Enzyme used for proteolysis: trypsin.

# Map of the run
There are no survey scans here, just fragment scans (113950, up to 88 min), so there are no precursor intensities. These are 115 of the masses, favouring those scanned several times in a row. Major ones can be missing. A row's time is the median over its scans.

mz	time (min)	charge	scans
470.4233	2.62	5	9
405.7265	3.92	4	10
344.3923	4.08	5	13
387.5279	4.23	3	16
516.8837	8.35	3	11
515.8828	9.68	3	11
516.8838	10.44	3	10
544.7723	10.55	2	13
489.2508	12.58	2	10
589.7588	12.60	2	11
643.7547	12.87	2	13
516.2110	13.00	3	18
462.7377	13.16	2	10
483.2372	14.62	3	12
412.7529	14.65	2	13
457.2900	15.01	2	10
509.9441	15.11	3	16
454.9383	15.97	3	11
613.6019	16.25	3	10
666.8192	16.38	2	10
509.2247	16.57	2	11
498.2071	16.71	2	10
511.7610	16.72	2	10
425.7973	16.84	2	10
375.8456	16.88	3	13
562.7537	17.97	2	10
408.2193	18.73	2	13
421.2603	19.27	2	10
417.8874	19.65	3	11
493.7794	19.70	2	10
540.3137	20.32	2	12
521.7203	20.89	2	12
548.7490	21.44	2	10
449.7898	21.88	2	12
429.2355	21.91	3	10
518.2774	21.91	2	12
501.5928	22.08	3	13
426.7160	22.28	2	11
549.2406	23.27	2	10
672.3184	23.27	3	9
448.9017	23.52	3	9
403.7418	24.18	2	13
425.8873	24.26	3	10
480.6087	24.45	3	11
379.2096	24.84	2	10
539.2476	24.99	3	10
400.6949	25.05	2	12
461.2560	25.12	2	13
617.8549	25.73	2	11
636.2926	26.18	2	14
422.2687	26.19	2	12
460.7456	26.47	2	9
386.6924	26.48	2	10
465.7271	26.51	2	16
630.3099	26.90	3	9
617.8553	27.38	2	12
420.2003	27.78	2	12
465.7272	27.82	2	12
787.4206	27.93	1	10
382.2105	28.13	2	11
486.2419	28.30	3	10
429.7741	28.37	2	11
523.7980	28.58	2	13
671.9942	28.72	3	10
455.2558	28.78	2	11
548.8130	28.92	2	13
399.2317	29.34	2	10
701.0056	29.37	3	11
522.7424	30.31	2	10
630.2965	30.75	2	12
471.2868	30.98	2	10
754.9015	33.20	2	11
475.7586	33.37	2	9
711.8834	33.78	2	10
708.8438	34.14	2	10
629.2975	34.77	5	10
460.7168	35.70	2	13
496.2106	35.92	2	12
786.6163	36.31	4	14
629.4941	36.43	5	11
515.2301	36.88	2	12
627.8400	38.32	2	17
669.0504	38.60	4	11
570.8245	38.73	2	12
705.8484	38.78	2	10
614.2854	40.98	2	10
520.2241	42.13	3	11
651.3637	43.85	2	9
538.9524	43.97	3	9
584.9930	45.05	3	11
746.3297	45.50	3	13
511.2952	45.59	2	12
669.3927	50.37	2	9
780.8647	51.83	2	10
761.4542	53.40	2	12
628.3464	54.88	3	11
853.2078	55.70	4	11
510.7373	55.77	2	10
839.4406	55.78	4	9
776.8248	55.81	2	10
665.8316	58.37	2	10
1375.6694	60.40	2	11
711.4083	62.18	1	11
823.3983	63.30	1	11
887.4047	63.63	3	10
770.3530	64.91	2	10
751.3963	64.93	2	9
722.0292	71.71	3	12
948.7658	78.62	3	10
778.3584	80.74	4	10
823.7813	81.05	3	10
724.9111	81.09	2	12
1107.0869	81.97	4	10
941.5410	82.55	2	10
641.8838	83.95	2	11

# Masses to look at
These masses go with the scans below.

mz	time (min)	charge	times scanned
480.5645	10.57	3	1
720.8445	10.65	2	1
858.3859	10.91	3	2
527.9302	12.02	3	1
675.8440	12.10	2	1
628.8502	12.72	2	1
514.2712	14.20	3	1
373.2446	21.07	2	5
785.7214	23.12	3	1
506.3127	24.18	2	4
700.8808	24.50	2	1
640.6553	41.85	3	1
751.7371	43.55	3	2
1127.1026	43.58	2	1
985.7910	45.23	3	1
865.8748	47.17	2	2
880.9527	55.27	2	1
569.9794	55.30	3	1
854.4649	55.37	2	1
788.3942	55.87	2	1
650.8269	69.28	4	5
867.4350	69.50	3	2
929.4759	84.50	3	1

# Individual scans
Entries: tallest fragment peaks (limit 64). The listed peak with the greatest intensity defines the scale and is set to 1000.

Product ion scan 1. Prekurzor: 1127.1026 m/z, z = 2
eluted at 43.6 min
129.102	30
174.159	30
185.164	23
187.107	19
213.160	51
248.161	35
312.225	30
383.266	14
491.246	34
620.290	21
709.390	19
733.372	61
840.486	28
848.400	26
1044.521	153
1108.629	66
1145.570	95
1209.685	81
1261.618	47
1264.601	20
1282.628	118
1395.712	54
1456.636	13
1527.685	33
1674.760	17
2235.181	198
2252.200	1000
Ions assigned:
y2 +TK 248.161
y4 +NE 491.246
y5 +E 620.290
y6 +L 733.372
y7 +D 848.400
y9 +PV 1044.521
y10 +T 1145.570
y11 +H 1282.628
y12 +L 1395.712
b2 +VL 213.160
b3 +V 312.225
b4 +A 383.266
b11 1108.629
b12 +T 1209.685
y1-H2O 129.102
b9-H2O 840.486
a2 185.164
Rank 1: VLVATSSSLLHTPVDLENETK - 99%

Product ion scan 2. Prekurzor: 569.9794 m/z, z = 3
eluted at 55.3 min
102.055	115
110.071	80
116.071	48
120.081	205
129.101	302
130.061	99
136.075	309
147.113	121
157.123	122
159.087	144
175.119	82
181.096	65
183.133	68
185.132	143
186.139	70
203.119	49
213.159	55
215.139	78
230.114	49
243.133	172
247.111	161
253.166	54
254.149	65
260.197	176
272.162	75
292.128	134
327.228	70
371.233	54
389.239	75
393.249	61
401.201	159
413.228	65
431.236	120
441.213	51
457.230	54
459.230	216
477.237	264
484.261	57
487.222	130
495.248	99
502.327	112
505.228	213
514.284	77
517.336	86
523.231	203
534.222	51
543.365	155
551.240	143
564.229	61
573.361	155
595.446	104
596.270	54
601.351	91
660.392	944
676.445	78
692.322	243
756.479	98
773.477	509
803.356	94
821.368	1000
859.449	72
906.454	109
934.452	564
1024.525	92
Ions assigned:
y1 +K 147.113
y2 +L 260.197
y3 +E 389.239
y4 +L 502.327
y5 +A 573.361
y6 +S 660.392
y7 +I 773.477
b6 692.322
b7 +E 821.368
b8 +I 934.452
y1-H2O 129.101
y3-H2O 371.233
b7-H2O 803.356
a8 906.454
internal EI-CO 215.139
internal EI 243.133
internal ISA-H2O 254.149
internal ISA 272.162
internal SALE 401.201
internal PTSYD 564.229
immonium E 102.055
immonium Y 136.075
Rank 1: KPTSYDEIISALELK via the M+1 peak - 99%

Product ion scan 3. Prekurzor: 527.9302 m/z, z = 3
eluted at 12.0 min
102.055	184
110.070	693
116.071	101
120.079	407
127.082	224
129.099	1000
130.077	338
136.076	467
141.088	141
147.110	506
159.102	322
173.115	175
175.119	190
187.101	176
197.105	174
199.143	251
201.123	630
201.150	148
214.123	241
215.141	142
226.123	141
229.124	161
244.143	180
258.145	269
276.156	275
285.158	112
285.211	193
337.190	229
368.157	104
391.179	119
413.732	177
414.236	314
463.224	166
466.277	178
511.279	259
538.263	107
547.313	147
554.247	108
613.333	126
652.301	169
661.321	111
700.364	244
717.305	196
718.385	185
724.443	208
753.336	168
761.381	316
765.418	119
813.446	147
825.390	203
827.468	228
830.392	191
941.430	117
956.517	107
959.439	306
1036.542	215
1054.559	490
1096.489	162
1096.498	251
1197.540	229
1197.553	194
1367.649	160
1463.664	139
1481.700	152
Ions assigned:
y2 +EK 276.156
y3 +D 391.179
y4 +Y 554.247
y5 +Y 717.305
y6 +L 830.392
y7 +E 959.439
y8 +H 1096.498
y9 +T 1197.540
y11 +AV 1367.649
y12 +N 1481.700
b3 +VNA 285.158
y2-H2O 258.145
y7-H2O 941.430
y12-H2O 1463.664
internal THE 368.157
immonium E 102.055
immonium H 110.070
immonium Y 136.076
Rank 1: VNAVTHELYYDEK via the M+1 peak - 90%

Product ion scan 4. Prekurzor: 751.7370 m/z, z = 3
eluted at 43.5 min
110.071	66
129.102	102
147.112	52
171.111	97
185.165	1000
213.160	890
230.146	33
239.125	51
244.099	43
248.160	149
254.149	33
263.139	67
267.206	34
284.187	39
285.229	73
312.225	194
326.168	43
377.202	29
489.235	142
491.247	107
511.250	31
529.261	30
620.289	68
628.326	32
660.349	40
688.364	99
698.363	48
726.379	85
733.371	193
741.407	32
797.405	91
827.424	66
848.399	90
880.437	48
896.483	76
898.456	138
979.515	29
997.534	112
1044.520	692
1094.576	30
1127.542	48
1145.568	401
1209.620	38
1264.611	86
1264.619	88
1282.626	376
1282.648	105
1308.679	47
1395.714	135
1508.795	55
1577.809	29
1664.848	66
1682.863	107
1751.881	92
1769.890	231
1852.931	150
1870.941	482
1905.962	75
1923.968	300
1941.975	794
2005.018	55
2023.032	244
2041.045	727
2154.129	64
The same neutral mass as scan 1, at another charge and at about the same time. Recurring here: scan 1's y4, y5, y6, y7, y9, y10, y11 and y12.
Ions assigned:
y1 +K 147.112
y2 +T 248.160
y3 +E 377.202
y4 +N 491.247
y5 +E 620.289
y6 +L 733.371
y7 +D 848.399
y9 +PV 1044.520
y10 +T 1145.568
y11 +H 1282.626
y12 +L 1395.714
y12(2+) 698.363
y13 +L 1508.795
y15 +SS 1682.863
y16 +S 1769.890
y17 +T 1870.941
y18 +A 1941.975
y19 +V 2041.045
y20 +L 2154.129
b2 +VL 213.160
b3 +V 312.225
y1-H2O 129.102
y11-H2O 1264.619
y14-H2O 1577.809
y15-H2O 1664.848
y16-H2O 1751.881
y17-H2O 1852.931
y18-H2O 1923.968
y19-H2O 2023.032
a2 185.165
internal VA 171.111
immonium H 110.071
Rank 1: VLVATSSSLLHTPVDLENETK - 99%

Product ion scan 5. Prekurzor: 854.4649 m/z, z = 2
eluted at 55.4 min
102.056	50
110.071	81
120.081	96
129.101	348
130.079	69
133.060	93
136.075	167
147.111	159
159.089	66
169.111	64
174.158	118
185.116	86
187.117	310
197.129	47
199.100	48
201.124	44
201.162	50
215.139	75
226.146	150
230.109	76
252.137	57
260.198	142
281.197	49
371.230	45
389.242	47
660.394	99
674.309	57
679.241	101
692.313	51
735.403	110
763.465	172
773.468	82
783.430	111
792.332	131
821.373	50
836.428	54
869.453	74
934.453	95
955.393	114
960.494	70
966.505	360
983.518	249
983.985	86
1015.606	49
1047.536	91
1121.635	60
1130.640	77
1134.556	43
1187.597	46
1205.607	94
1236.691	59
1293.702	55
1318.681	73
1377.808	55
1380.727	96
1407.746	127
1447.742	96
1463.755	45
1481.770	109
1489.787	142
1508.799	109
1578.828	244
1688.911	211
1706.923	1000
Ions assigned:
y1 +K 147.111
y2 +L 260.198
y3 +E 389.242
y6 +SAL 660.394
y7 +I 773.468
y9 +EI 1015.606
y10 +D 1130.640
y11 +Y 1293.702
y12 +S 1380.727
y13 +T 1481.770
y14 +P 1578.828
b6 692.313
b7 +E 821.373
b8 +I 934.453
b9 +I 1047.536
b10 +S 1134.556
b11 +A 1205.607
b12 +L 1318.681
b13 +E 1447.742
y1-H2O 129.101
y3-H2O 371.230
y13-H2O 1463.755
b6-H2O 674.309
b11-H2O 1187.597
precursor 1706.923
immonium E 102.056
immonium Y 136.075
Rank 1: KPTSYDEIISALELK via the M+1 peak - 99%

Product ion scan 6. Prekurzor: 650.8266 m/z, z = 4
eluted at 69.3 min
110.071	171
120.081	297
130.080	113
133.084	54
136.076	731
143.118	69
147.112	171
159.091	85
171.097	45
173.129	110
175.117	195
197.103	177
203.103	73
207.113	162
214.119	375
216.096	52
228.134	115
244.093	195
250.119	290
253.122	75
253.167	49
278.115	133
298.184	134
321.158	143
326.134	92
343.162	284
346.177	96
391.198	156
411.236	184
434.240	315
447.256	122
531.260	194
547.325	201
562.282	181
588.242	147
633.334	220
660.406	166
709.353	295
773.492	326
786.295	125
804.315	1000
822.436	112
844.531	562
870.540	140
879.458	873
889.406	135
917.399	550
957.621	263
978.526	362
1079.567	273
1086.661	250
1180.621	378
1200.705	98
Ions assigned:
y1 +K 147.112
y4 +DGK 447.256
y5 +D 562.282
y6 +F 709.353
y7 +L 822.436
y8 +G 879.458
y9 +V 978.526
y10 +T 1079.567
y11 +T 1180.621
b5 588.242
b7 +TD 804.315
b8 +I 917.399
y6-H2O(2+) 346.177
a2 207.113
a8 889.406
internal TT 203.103
internal LN 228.134
internal NY-CO 250.119
internal NY 278.115
internal LNY 391.198
immonium H 110.071
immonium F 120.081
immonium Y 136.076
Rank 1: SFTHDTDILNYLTTVGLFDDGKK - 99%

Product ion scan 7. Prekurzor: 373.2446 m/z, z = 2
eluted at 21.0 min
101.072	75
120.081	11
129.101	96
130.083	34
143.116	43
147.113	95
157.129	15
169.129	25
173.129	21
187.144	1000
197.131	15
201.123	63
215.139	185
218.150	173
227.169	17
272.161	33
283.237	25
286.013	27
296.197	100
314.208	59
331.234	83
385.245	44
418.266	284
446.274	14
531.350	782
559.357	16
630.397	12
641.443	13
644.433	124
Ions assigned:
y1 +K 147.113
y2 +A 218.150
y3 +L 331.234
y4 +S 418.266
y5 +I 531.350
y6 +L 644.433
b2 +TL 215.139
y1-H2O 129.101
y2-NH3 201.123
y3-NH3 314.208
b2-H2O 197.131
a2 187.144
internal SLA 272.161
internal ISLA 385.245
Rank 1: TLISLAK - 95%

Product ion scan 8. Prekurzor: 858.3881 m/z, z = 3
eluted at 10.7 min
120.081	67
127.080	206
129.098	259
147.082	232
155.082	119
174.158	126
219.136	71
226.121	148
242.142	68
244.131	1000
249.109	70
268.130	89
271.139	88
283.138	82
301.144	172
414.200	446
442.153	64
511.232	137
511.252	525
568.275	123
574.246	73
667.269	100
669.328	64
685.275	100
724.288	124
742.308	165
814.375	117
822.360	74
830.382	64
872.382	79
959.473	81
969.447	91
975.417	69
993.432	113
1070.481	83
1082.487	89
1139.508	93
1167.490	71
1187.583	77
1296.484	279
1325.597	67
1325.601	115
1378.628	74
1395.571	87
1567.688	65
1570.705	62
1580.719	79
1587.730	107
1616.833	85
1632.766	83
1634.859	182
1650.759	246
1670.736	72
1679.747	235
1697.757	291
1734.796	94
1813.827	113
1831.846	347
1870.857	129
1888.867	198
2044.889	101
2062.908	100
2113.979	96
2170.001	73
Ions assigned: none made
Rank 1: unidentified

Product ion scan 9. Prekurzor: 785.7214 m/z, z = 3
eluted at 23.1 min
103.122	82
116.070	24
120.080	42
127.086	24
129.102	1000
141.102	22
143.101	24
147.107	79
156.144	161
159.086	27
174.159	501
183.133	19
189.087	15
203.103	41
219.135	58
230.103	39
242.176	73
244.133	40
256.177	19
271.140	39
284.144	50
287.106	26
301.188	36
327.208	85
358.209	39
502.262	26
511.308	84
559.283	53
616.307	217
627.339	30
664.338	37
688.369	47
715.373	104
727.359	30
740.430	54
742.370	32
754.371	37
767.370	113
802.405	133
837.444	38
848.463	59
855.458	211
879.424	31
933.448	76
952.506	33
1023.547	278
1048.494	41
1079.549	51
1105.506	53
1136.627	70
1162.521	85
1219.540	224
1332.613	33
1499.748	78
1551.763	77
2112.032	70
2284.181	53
Ions assigned:
y3 +PGK 301.188
y4 +G 358.209
y6 +GS 502.262
y7 +G 559.283
y8 +G 616.307
y9 +V 715.373
y10 +S 802.405
y11 +M 933.448
y13 +GD 1105.506
y14 +G 1162.521
y15 +G 1219.540
y16 +I 1332.613
b7 627.339
b8 +L 740.430
b9 +D 855.458
b10 +P 952.506
b11 +A 1023.547
b12 +I 1136.627
y1-H2O 129.102
y7-H2O(2+) 271.140
b9-H2O 837.444
Rank 1: KPTTAAGLDPAIGGGDMSVGGGSGPGK - 99%

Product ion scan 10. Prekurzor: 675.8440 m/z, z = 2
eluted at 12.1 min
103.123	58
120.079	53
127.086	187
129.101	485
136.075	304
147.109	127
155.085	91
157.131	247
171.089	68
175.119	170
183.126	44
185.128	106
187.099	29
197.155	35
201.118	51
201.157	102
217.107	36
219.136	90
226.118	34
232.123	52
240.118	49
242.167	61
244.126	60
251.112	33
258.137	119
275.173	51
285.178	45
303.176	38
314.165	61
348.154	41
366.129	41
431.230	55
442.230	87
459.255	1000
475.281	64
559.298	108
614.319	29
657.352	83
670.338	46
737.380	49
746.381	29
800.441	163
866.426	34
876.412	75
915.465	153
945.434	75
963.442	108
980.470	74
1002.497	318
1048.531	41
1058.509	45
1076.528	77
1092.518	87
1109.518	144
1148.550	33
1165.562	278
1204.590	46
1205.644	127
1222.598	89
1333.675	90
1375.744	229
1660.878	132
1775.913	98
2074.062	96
Ions assigned:
y2 +QK 275.173
y6 737.380
y7 +E 866.426
y8 +N 980.470
y9 +E 1109.518
y10 +L 1222.598
b5 614.319
b7 +FD 876.412
b8 +S 963.442
b9 +I 1076.528
b10 +Q 1204.590
b8-H2O 945.434
b9-H2O 1058.509
a9 1048.531
immonium F 120.079
Rank 1: KLENEFDSIQK - 90%

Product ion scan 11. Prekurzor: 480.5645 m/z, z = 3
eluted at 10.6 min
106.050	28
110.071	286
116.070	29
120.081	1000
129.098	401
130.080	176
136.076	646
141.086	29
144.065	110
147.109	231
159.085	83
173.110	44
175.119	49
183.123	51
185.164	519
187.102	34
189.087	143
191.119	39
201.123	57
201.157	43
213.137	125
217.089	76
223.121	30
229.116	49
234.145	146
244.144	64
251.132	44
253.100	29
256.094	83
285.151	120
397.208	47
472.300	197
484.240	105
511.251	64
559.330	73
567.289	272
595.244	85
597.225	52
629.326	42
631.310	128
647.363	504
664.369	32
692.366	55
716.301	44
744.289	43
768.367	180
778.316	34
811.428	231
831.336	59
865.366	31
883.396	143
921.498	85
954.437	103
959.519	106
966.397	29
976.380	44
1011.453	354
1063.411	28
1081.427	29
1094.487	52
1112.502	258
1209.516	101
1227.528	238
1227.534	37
Ions assigned:
y2 +SK 234.145
y3 +Y 397.208
y4 +S 484.240
y5 +F 631.310
y6 +H 768.367
y7 +D 883.396
y8 +A 954.437
y9 +G 1011.453
y10 +T 1112.502
y11 +D 1227.528
y10-H2O 1094.487
y11-H2O 1209.516
a2 185.164
internal ID-CO 201.123
internal ID 229.116
immonium H 110.071
immonium F 120.081
immonium Y 136.076
Rank 1: VIDTGADHFSYSK - 99%

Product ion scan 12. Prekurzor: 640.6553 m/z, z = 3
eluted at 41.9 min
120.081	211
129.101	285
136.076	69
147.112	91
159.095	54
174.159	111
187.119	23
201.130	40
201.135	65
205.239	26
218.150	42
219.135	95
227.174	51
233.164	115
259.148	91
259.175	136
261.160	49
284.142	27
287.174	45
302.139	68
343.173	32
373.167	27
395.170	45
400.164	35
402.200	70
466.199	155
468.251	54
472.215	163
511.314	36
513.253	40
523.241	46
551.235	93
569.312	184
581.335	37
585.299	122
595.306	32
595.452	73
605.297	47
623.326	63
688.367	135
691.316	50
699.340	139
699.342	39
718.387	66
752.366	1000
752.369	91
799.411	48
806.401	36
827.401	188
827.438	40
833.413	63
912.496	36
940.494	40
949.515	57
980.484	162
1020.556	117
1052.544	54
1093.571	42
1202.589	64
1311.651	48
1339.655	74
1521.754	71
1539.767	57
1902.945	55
Ions assigned:
y1 +K 147.112
y2 +A 218.150
y4 +SY 468.251
y5 +I 581.335
y6 +H 718.387
y7 +D 833.413
y8 +F 980.484
y9 +I 1093.571
b3 +RAD 343.173
b4 +E 472.215
b5 +I 585.299
b6 +N 699.342
b7 +Q 827.401
b8 +I 940.494
b10 +FD 1202.589
b11 +H 1339.655
b13 +IS 1539.767
y1-H2O 129.101
b5-H2O(2+) 284.142
b13-H2O 1521.754
a7 799.411
a8 912.496
a11 1311.651
internal FDH 400.164
immonium F 120.081
immonium Y 136.076
Rank 1: RADEINQIFDHISYAK - 90%

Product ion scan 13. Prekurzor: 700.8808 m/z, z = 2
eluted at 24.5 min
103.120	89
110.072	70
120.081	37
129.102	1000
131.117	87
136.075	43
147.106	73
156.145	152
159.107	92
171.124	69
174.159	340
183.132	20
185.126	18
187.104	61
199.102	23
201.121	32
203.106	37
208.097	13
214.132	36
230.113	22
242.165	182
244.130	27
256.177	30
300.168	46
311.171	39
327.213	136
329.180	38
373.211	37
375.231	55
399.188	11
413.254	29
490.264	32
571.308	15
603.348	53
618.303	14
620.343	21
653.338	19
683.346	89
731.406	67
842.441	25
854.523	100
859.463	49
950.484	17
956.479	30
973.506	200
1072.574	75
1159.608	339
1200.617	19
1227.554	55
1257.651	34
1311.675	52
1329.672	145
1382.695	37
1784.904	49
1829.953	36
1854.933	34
Ions assigned:
y3 +SLR 375.231
y4 +D 490.264
y5 +L 603.348
y6 +Q 731.406
y7 +Q 859.463
y8 +N 973.506
y9 +V 1072.574
y10 +S 1159.608
b3 +LQS 329.180
y7-NH3 842.441
y8-NH3 956.479
b3-H2O 311.171
Rank 1: LQSVNQQLDSLR - 99%

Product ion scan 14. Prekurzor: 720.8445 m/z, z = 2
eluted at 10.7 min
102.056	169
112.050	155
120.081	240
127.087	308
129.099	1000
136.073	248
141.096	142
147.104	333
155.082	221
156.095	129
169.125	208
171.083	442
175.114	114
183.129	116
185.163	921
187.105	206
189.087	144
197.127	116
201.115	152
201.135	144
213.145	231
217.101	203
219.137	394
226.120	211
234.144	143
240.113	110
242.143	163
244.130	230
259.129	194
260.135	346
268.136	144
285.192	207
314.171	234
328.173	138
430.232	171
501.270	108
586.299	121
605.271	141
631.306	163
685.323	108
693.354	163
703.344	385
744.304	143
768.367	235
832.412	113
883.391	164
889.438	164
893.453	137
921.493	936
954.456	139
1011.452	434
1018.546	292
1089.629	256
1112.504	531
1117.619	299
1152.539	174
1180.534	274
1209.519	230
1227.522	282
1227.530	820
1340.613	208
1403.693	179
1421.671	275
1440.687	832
Ions assigned:
y2 +SK 234.144
y5 +FSY 631.306
y6 +H 768.367
y7 +D 883.391
y9 +GA 1011.452
y10 +T 1112.504
y11 +D 1227.530
y12 +I 1340.613
y11-H2O 1209.519
y11-H2O(2+) 605.271
a2 185.163
immonium F 120.081
immonium Y 136.073
Rank 1: VIDTGADHFSYSK via the M+1 peak - 99%

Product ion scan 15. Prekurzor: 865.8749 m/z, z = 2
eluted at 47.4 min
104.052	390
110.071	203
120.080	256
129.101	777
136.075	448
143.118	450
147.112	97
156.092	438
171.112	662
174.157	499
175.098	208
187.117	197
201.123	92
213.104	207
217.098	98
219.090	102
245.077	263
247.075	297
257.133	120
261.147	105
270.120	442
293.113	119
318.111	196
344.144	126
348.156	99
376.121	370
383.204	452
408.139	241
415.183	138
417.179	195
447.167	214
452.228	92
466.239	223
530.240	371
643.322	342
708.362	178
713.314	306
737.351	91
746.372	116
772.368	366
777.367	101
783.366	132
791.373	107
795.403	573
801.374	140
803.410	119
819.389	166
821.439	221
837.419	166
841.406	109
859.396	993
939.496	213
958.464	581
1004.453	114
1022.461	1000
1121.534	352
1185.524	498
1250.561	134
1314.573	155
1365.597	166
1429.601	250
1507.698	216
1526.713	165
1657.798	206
Ions assigned:
y3 +GGH 270.120
y4 +L 383.204
y5 +M[Oxidation] 530.240
y6 +L 643.322
y7 +E 772.368
y8 +S 859.396
y9 +Y 1022.461
y10 +Y 1185.524
y11 +E 1314.573
y12 +D 1429.601
b2 +VA 171.112
b4 +MD 417.179
y5-CH4SO 466.239
y8-CH4SO 795.403
y9-CH4SO 958.464
y9-H2O 1004.453
y11-CH4SO 1250.561
y12-CH4SO 1365.597
a2 143.118
internal DE 245.077
internal MD 247.075
internal EY 293.113
internal AMD 318.111
internal DEY 408.139
immonium M 104.052
immonium H 110.071
immonium Y 136.075
Rank 1: VAMDEYYSELM[Oxidation]LGGH - 99%

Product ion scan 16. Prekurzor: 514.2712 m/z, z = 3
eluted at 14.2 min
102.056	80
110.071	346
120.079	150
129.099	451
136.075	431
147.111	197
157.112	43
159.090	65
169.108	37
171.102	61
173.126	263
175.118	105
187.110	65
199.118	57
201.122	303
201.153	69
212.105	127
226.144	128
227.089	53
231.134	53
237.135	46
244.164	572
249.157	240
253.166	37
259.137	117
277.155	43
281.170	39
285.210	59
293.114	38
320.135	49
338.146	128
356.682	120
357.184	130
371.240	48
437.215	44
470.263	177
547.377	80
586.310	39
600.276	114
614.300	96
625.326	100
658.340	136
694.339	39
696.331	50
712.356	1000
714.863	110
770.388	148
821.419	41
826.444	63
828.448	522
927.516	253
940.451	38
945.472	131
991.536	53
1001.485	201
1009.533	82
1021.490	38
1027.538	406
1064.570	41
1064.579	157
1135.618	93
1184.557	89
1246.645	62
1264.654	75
Ions assigned:
y1 +K 147.111
y2 +P 244.164
y3(2+) +E 187.110
y4 +P 470.263
y6 +ST 658.340
y8 +GI 828.448
y9 +V 927.516
y10 +H 1064.570
y11 +A 1135.618
y12 +E 1264.654
b2 +IY 277.155
b5 +EAH 614.300
b6(2+) +V 357.184
b7 +G 770.388
y12-H2O 1246.645
a2 249.157
internal EAH-H2O 320.135
internal EAH 338.146
internal EAHV 437.215
immonium E 102.056
immonium H 110.071
immonium Y 136.075
Rank 1: IYEAHVGISTPEPK - 99%

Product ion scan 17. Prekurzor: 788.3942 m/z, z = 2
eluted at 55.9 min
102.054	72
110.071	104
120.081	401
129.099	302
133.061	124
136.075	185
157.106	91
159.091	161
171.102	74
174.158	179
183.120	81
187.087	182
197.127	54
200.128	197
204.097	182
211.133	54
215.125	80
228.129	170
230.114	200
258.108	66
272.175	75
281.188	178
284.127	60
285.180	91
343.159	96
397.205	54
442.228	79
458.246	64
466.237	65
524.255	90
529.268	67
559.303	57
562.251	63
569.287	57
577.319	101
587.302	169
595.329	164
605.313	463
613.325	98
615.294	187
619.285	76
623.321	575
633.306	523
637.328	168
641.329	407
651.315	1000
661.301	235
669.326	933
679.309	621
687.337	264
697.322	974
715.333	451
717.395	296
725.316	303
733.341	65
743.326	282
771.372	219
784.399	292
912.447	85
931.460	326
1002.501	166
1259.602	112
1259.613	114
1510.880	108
Ions assigned:
y1 +N 133.061
y2 +A 204.097
b6 637.328
b7 +F 784.399
b8 +F 931.460
b8(2+) 466.237
b9 +A 1002.501
b11 +QE 1259.602
immonium E 102.054
immonium H 110.071
immonium F 120.081
Rank 1: VHDTALFFAQELAN - 90%

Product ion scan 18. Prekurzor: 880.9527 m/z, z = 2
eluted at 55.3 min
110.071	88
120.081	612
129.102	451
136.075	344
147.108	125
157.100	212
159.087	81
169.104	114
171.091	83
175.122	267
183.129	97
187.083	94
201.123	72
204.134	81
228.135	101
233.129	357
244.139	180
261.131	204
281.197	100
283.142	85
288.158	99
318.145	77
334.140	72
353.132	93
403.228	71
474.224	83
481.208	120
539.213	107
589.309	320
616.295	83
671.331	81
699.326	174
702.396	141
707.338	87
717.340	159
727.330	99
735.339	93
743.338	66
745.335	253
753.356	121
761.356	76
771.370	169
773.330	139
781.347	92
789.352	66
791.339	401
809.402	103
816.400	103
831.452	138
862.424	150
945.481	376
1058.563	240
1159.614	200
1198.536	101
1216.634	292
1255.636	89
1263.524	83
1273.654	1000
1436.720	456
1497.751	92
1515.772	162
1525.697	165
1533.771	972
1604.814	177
Ions assigned:
y1 +R 175.122
y3 +LD 403.228
y4 +W 589.309
y5 +I 702.396
y7 +NE 945.481
y8 +L 1058.563
y9 +T 1159.614
y10 +G 1216.634
y11 +G 1273.654
y12 +Y 1436.720
y13 +P 1533.771
y14 +A 1604.814
b2 +GV 157.100
b3 +A 228.135
y11-H2O 1255.636
y13-H2O 1515.772
a2 129.102
internal PYG 318.145
immonium Y 136.075
Rank 1: GVAPYGGTLNEIWLDR - 90%; alternatively GVAPYGGTLNELWLDR - 10%
These differ only by I and L, which have the same mass.

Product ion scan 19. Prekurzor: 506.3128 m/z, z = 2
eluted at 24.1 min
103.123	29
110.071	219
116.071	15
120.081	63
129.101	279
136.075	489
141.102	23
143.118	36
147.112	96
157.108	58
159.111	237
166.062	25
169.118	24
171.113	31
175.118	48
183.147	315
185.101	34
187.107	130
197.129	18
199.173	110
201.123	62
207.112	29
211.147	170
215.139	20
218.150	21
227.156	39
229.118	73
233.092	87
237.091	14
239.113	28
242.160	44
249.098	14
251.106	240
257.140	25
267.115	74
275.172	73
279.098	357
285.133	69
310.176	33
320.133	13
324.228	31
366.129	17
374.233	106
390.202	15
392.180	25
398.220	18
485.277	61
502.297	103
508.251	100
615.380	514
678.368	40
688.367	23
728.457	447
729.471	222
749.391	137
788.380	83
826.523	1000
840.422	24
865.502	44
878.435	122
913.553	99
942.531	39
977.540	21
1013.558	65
Ions assigned:
y1 +K 147.112
y2 +A 218.150
y3 +G 275.172
y4 +V 374.233
y5 +Q 502.297
y6 +L 615.380
y7 +L 728.457
b2 +VS 187.107
b9 865.502
y1-H2O 129.101
y2-NH3 201.123
y5-NH3 485.277
a2 159.111
internal PLL 324.228
Rank 1: VSPLLQVGAK - 80%; alternatively VSPILQVGAK - 15%
These differ only by I and L, which have the same mass.

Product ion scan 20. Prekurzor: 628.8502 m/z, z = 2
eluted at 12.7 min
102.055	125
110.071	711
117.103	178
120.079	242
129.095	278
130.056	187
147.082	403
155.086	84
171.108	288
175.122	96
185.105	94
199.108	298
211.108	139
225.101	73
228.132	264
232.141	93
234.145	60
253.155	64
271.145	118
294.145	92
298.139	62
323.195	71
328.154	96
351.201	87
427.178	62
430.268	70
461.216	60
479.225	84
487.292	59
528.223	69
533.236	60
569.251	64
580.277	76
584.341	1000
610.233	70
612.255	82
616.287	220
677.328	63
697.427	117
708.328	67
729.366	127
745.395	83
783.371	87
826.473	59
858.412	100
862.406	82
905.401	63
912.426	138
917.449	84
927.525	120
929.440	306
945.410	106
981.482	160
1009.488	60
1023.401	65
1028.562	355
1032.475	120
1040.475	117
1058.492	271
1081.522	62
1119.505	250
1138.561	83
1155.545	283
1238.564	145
Ions assigned:
y2 +SK 234.145
y4 +PV 430.268
y5 +G 487.292
y6 +P 584.341
y7 +I 697.427
y8 +E 826.473
y9 +T 927.525
y10 +T 1028.562
b2 +VQ 228.132
b2-NH3 211.108
immonium E 102.055
Rank 1: VQTTEIPGPVSK via the M+1 peak - 99%

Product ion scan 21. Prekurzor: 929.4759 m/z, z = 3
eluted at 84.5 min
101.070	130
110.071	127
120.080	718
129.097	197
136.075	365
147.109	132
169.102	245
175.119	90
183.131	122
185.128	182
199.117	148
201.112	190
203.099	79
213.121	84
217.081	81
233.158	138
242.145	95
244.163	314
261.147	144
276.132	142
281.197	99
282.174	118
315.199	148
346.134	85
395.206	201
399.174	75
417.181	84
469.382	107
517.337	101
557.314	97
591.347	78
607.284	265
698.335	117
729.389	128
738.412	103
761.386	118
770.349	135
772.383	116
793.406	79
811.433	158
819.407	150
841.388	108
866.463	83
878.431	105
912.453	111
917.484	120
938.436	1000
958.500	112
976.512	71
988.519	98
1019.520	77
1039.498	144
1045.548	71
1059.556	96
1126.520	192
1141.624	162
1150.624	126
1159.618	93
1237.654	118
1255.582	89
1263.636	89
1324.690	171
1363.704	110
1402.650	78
Ions assigned:
y2 +PK 244.163
y3 +A 315.199
y5 +YL 591.347
y6 +F 738.412
y7 +Q 866.463
y10 +GNL 1150.624
y11 +S 1237.654
y12 +S 1324.690
b7 698.335
b8 +L 811.433
b9 +F 958.500
b8-H2O 793.406
internal SSGN 346.134
immonium Q 101.070
immonium F 120.080
immonium Y 136.075
Rank 1: LSEEAPALFQFDISSGNLQFYLAPK via the M+1 peak - 90%

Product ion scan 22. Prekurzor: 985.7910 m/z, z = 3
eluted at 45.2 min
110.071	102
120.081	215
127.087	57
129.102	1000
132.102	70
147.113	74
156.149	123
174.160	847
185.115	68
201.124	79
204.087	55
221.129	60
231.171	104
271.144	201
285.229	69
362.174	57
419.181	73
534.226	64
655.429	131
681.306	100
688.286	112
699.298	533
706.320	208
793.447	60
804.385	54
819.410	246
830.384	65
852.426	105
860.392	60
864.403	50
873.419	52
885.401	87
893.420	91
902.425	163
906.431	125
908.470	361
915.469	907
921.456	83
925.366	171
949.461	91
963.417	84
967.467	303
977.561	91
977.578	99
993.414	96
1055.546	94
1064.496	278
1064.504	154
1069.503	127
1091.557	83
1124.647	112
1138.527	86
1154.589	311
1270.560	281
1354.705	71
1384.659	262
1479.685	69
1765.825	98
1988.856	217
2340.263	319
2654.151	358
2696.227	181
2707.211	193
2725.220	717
Ions assigned:
y1 +L 132.102
y2 +V 231.171
b7 706.320
b8 +I 819.410
b9 +S 906.431
b10 +Y 1069.503
b13 +SLD 1384.659
b23(2+) 1270.560
b24 +N 2654.151
b25 +A 2725.220
y24-H2O 2696.227
b11-H2O 1138.527
b25-H2O 2707.211
a2 127.087
immonium H 110.071
immonium F 120.081
Rank 1: GPSQAQHISYSLDGGYTFQHYSDNAVL - 90%

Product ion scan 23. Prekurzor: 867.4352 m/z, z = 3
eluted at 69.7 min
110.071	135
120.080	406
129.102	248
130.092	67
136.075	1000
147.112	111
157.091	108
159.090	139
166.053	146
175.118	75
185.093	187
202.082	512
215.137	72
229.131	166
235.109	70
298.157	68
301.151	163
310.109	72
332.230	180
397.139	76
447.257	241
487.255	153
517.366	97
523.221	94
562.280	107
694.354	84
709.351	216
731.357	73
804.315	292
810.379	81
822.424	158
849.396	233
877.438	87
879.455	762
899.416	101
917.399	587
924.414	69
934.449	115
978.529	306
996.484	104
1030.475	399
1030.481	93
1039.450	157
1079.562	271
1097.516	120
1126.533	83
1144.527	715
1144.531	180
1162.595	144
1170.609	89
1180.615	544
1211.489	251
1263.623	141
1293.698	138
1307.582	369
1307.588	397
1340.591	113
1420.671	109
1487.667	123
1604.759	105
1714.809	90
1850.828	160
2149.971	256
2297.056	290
The same neutral mass as scan 6, in a different charge state and at about the same time. The peaks in common include scan 6's y4, y5, y6, y7, y8, y9, y10 and y11.
Ions assigned:
y1 +K 147.112
y3 +GK 332.230
y4 +D 447.257
y5 +D 562.280
y6 +F 709.351
y7 +L 822.424
y8 +G 879.455
y9 +V 978.529
y10 +T 1079.562
y11 +T 1180.615
y12 +L 1293.698
b2 +SF 235.109
b7 804.315
b8 +I 917.399
b9 +L 1030.481
b10 +N 1144.527
b11 +Y 1307.588
b12 +L 1420.671
y1-H2O 129.102
y11-H2O 1162.595
b14-H2O 1604.759
internal LT 215.137
internal DGK 301.151
immonium H 110.071
immonium F 120.080
immonium Y 136.075
Rank 1: SFTHDTDILNYLTTVGLFDDGKK - 99%

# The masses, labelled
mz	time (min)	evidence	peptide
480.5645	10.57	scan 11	VIDTGADHFSYSK
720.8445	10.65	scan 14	VIDTGADHFSYSK via the M+1 peak
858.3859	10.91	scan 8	not assigned
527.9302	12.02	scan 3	VNAVTHELYYDEK via the M+1 peak
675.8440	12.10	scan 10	KLENEFDSIQK
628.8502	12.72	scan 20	VQTTEIPGPVSK via the M+1 peak
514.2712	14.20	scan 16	IYEAHVGISTPEPK
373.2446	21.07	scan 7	TLISLAK
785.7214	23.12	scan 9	KPTTAAGLDPAIGGGDMSVGGGSGPGK
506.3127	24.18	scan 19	VSPLLQVGAK (I or L uncertain)
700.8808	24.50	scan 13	LQSVNQQLDSLR
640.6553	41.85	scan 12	RADEINQIFDHISYAK
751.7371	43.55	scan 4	VLVATSSSLLHTPVDLENETK
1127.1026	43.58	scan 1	VLVATSSSLLHTPVDLENETK
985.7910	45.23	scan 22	GPSQAQHISYSLDGGYTFQHYSDNAVL
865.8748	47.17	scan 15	VAMDEYYSELM[Oxidation]LGGH
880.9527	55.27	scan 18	GVAPYGGTLNEIWLDR
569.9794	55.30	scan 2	KPTSYDEIISALELK via the M+1 peak
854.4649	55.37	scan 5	KPTSYDEIISALELK via the M+1 peak
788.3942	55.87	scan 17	VHDTALFFAQELAN
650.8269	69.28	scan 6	SFTHDTDILNYLTTVGLFDDGKK
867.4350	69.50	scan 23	SFTHDTDILNYLTTVGLFDDGKK
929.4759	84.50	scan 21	LSEEAPALFQFDISSGNLQFYLAPK via the M+1 peak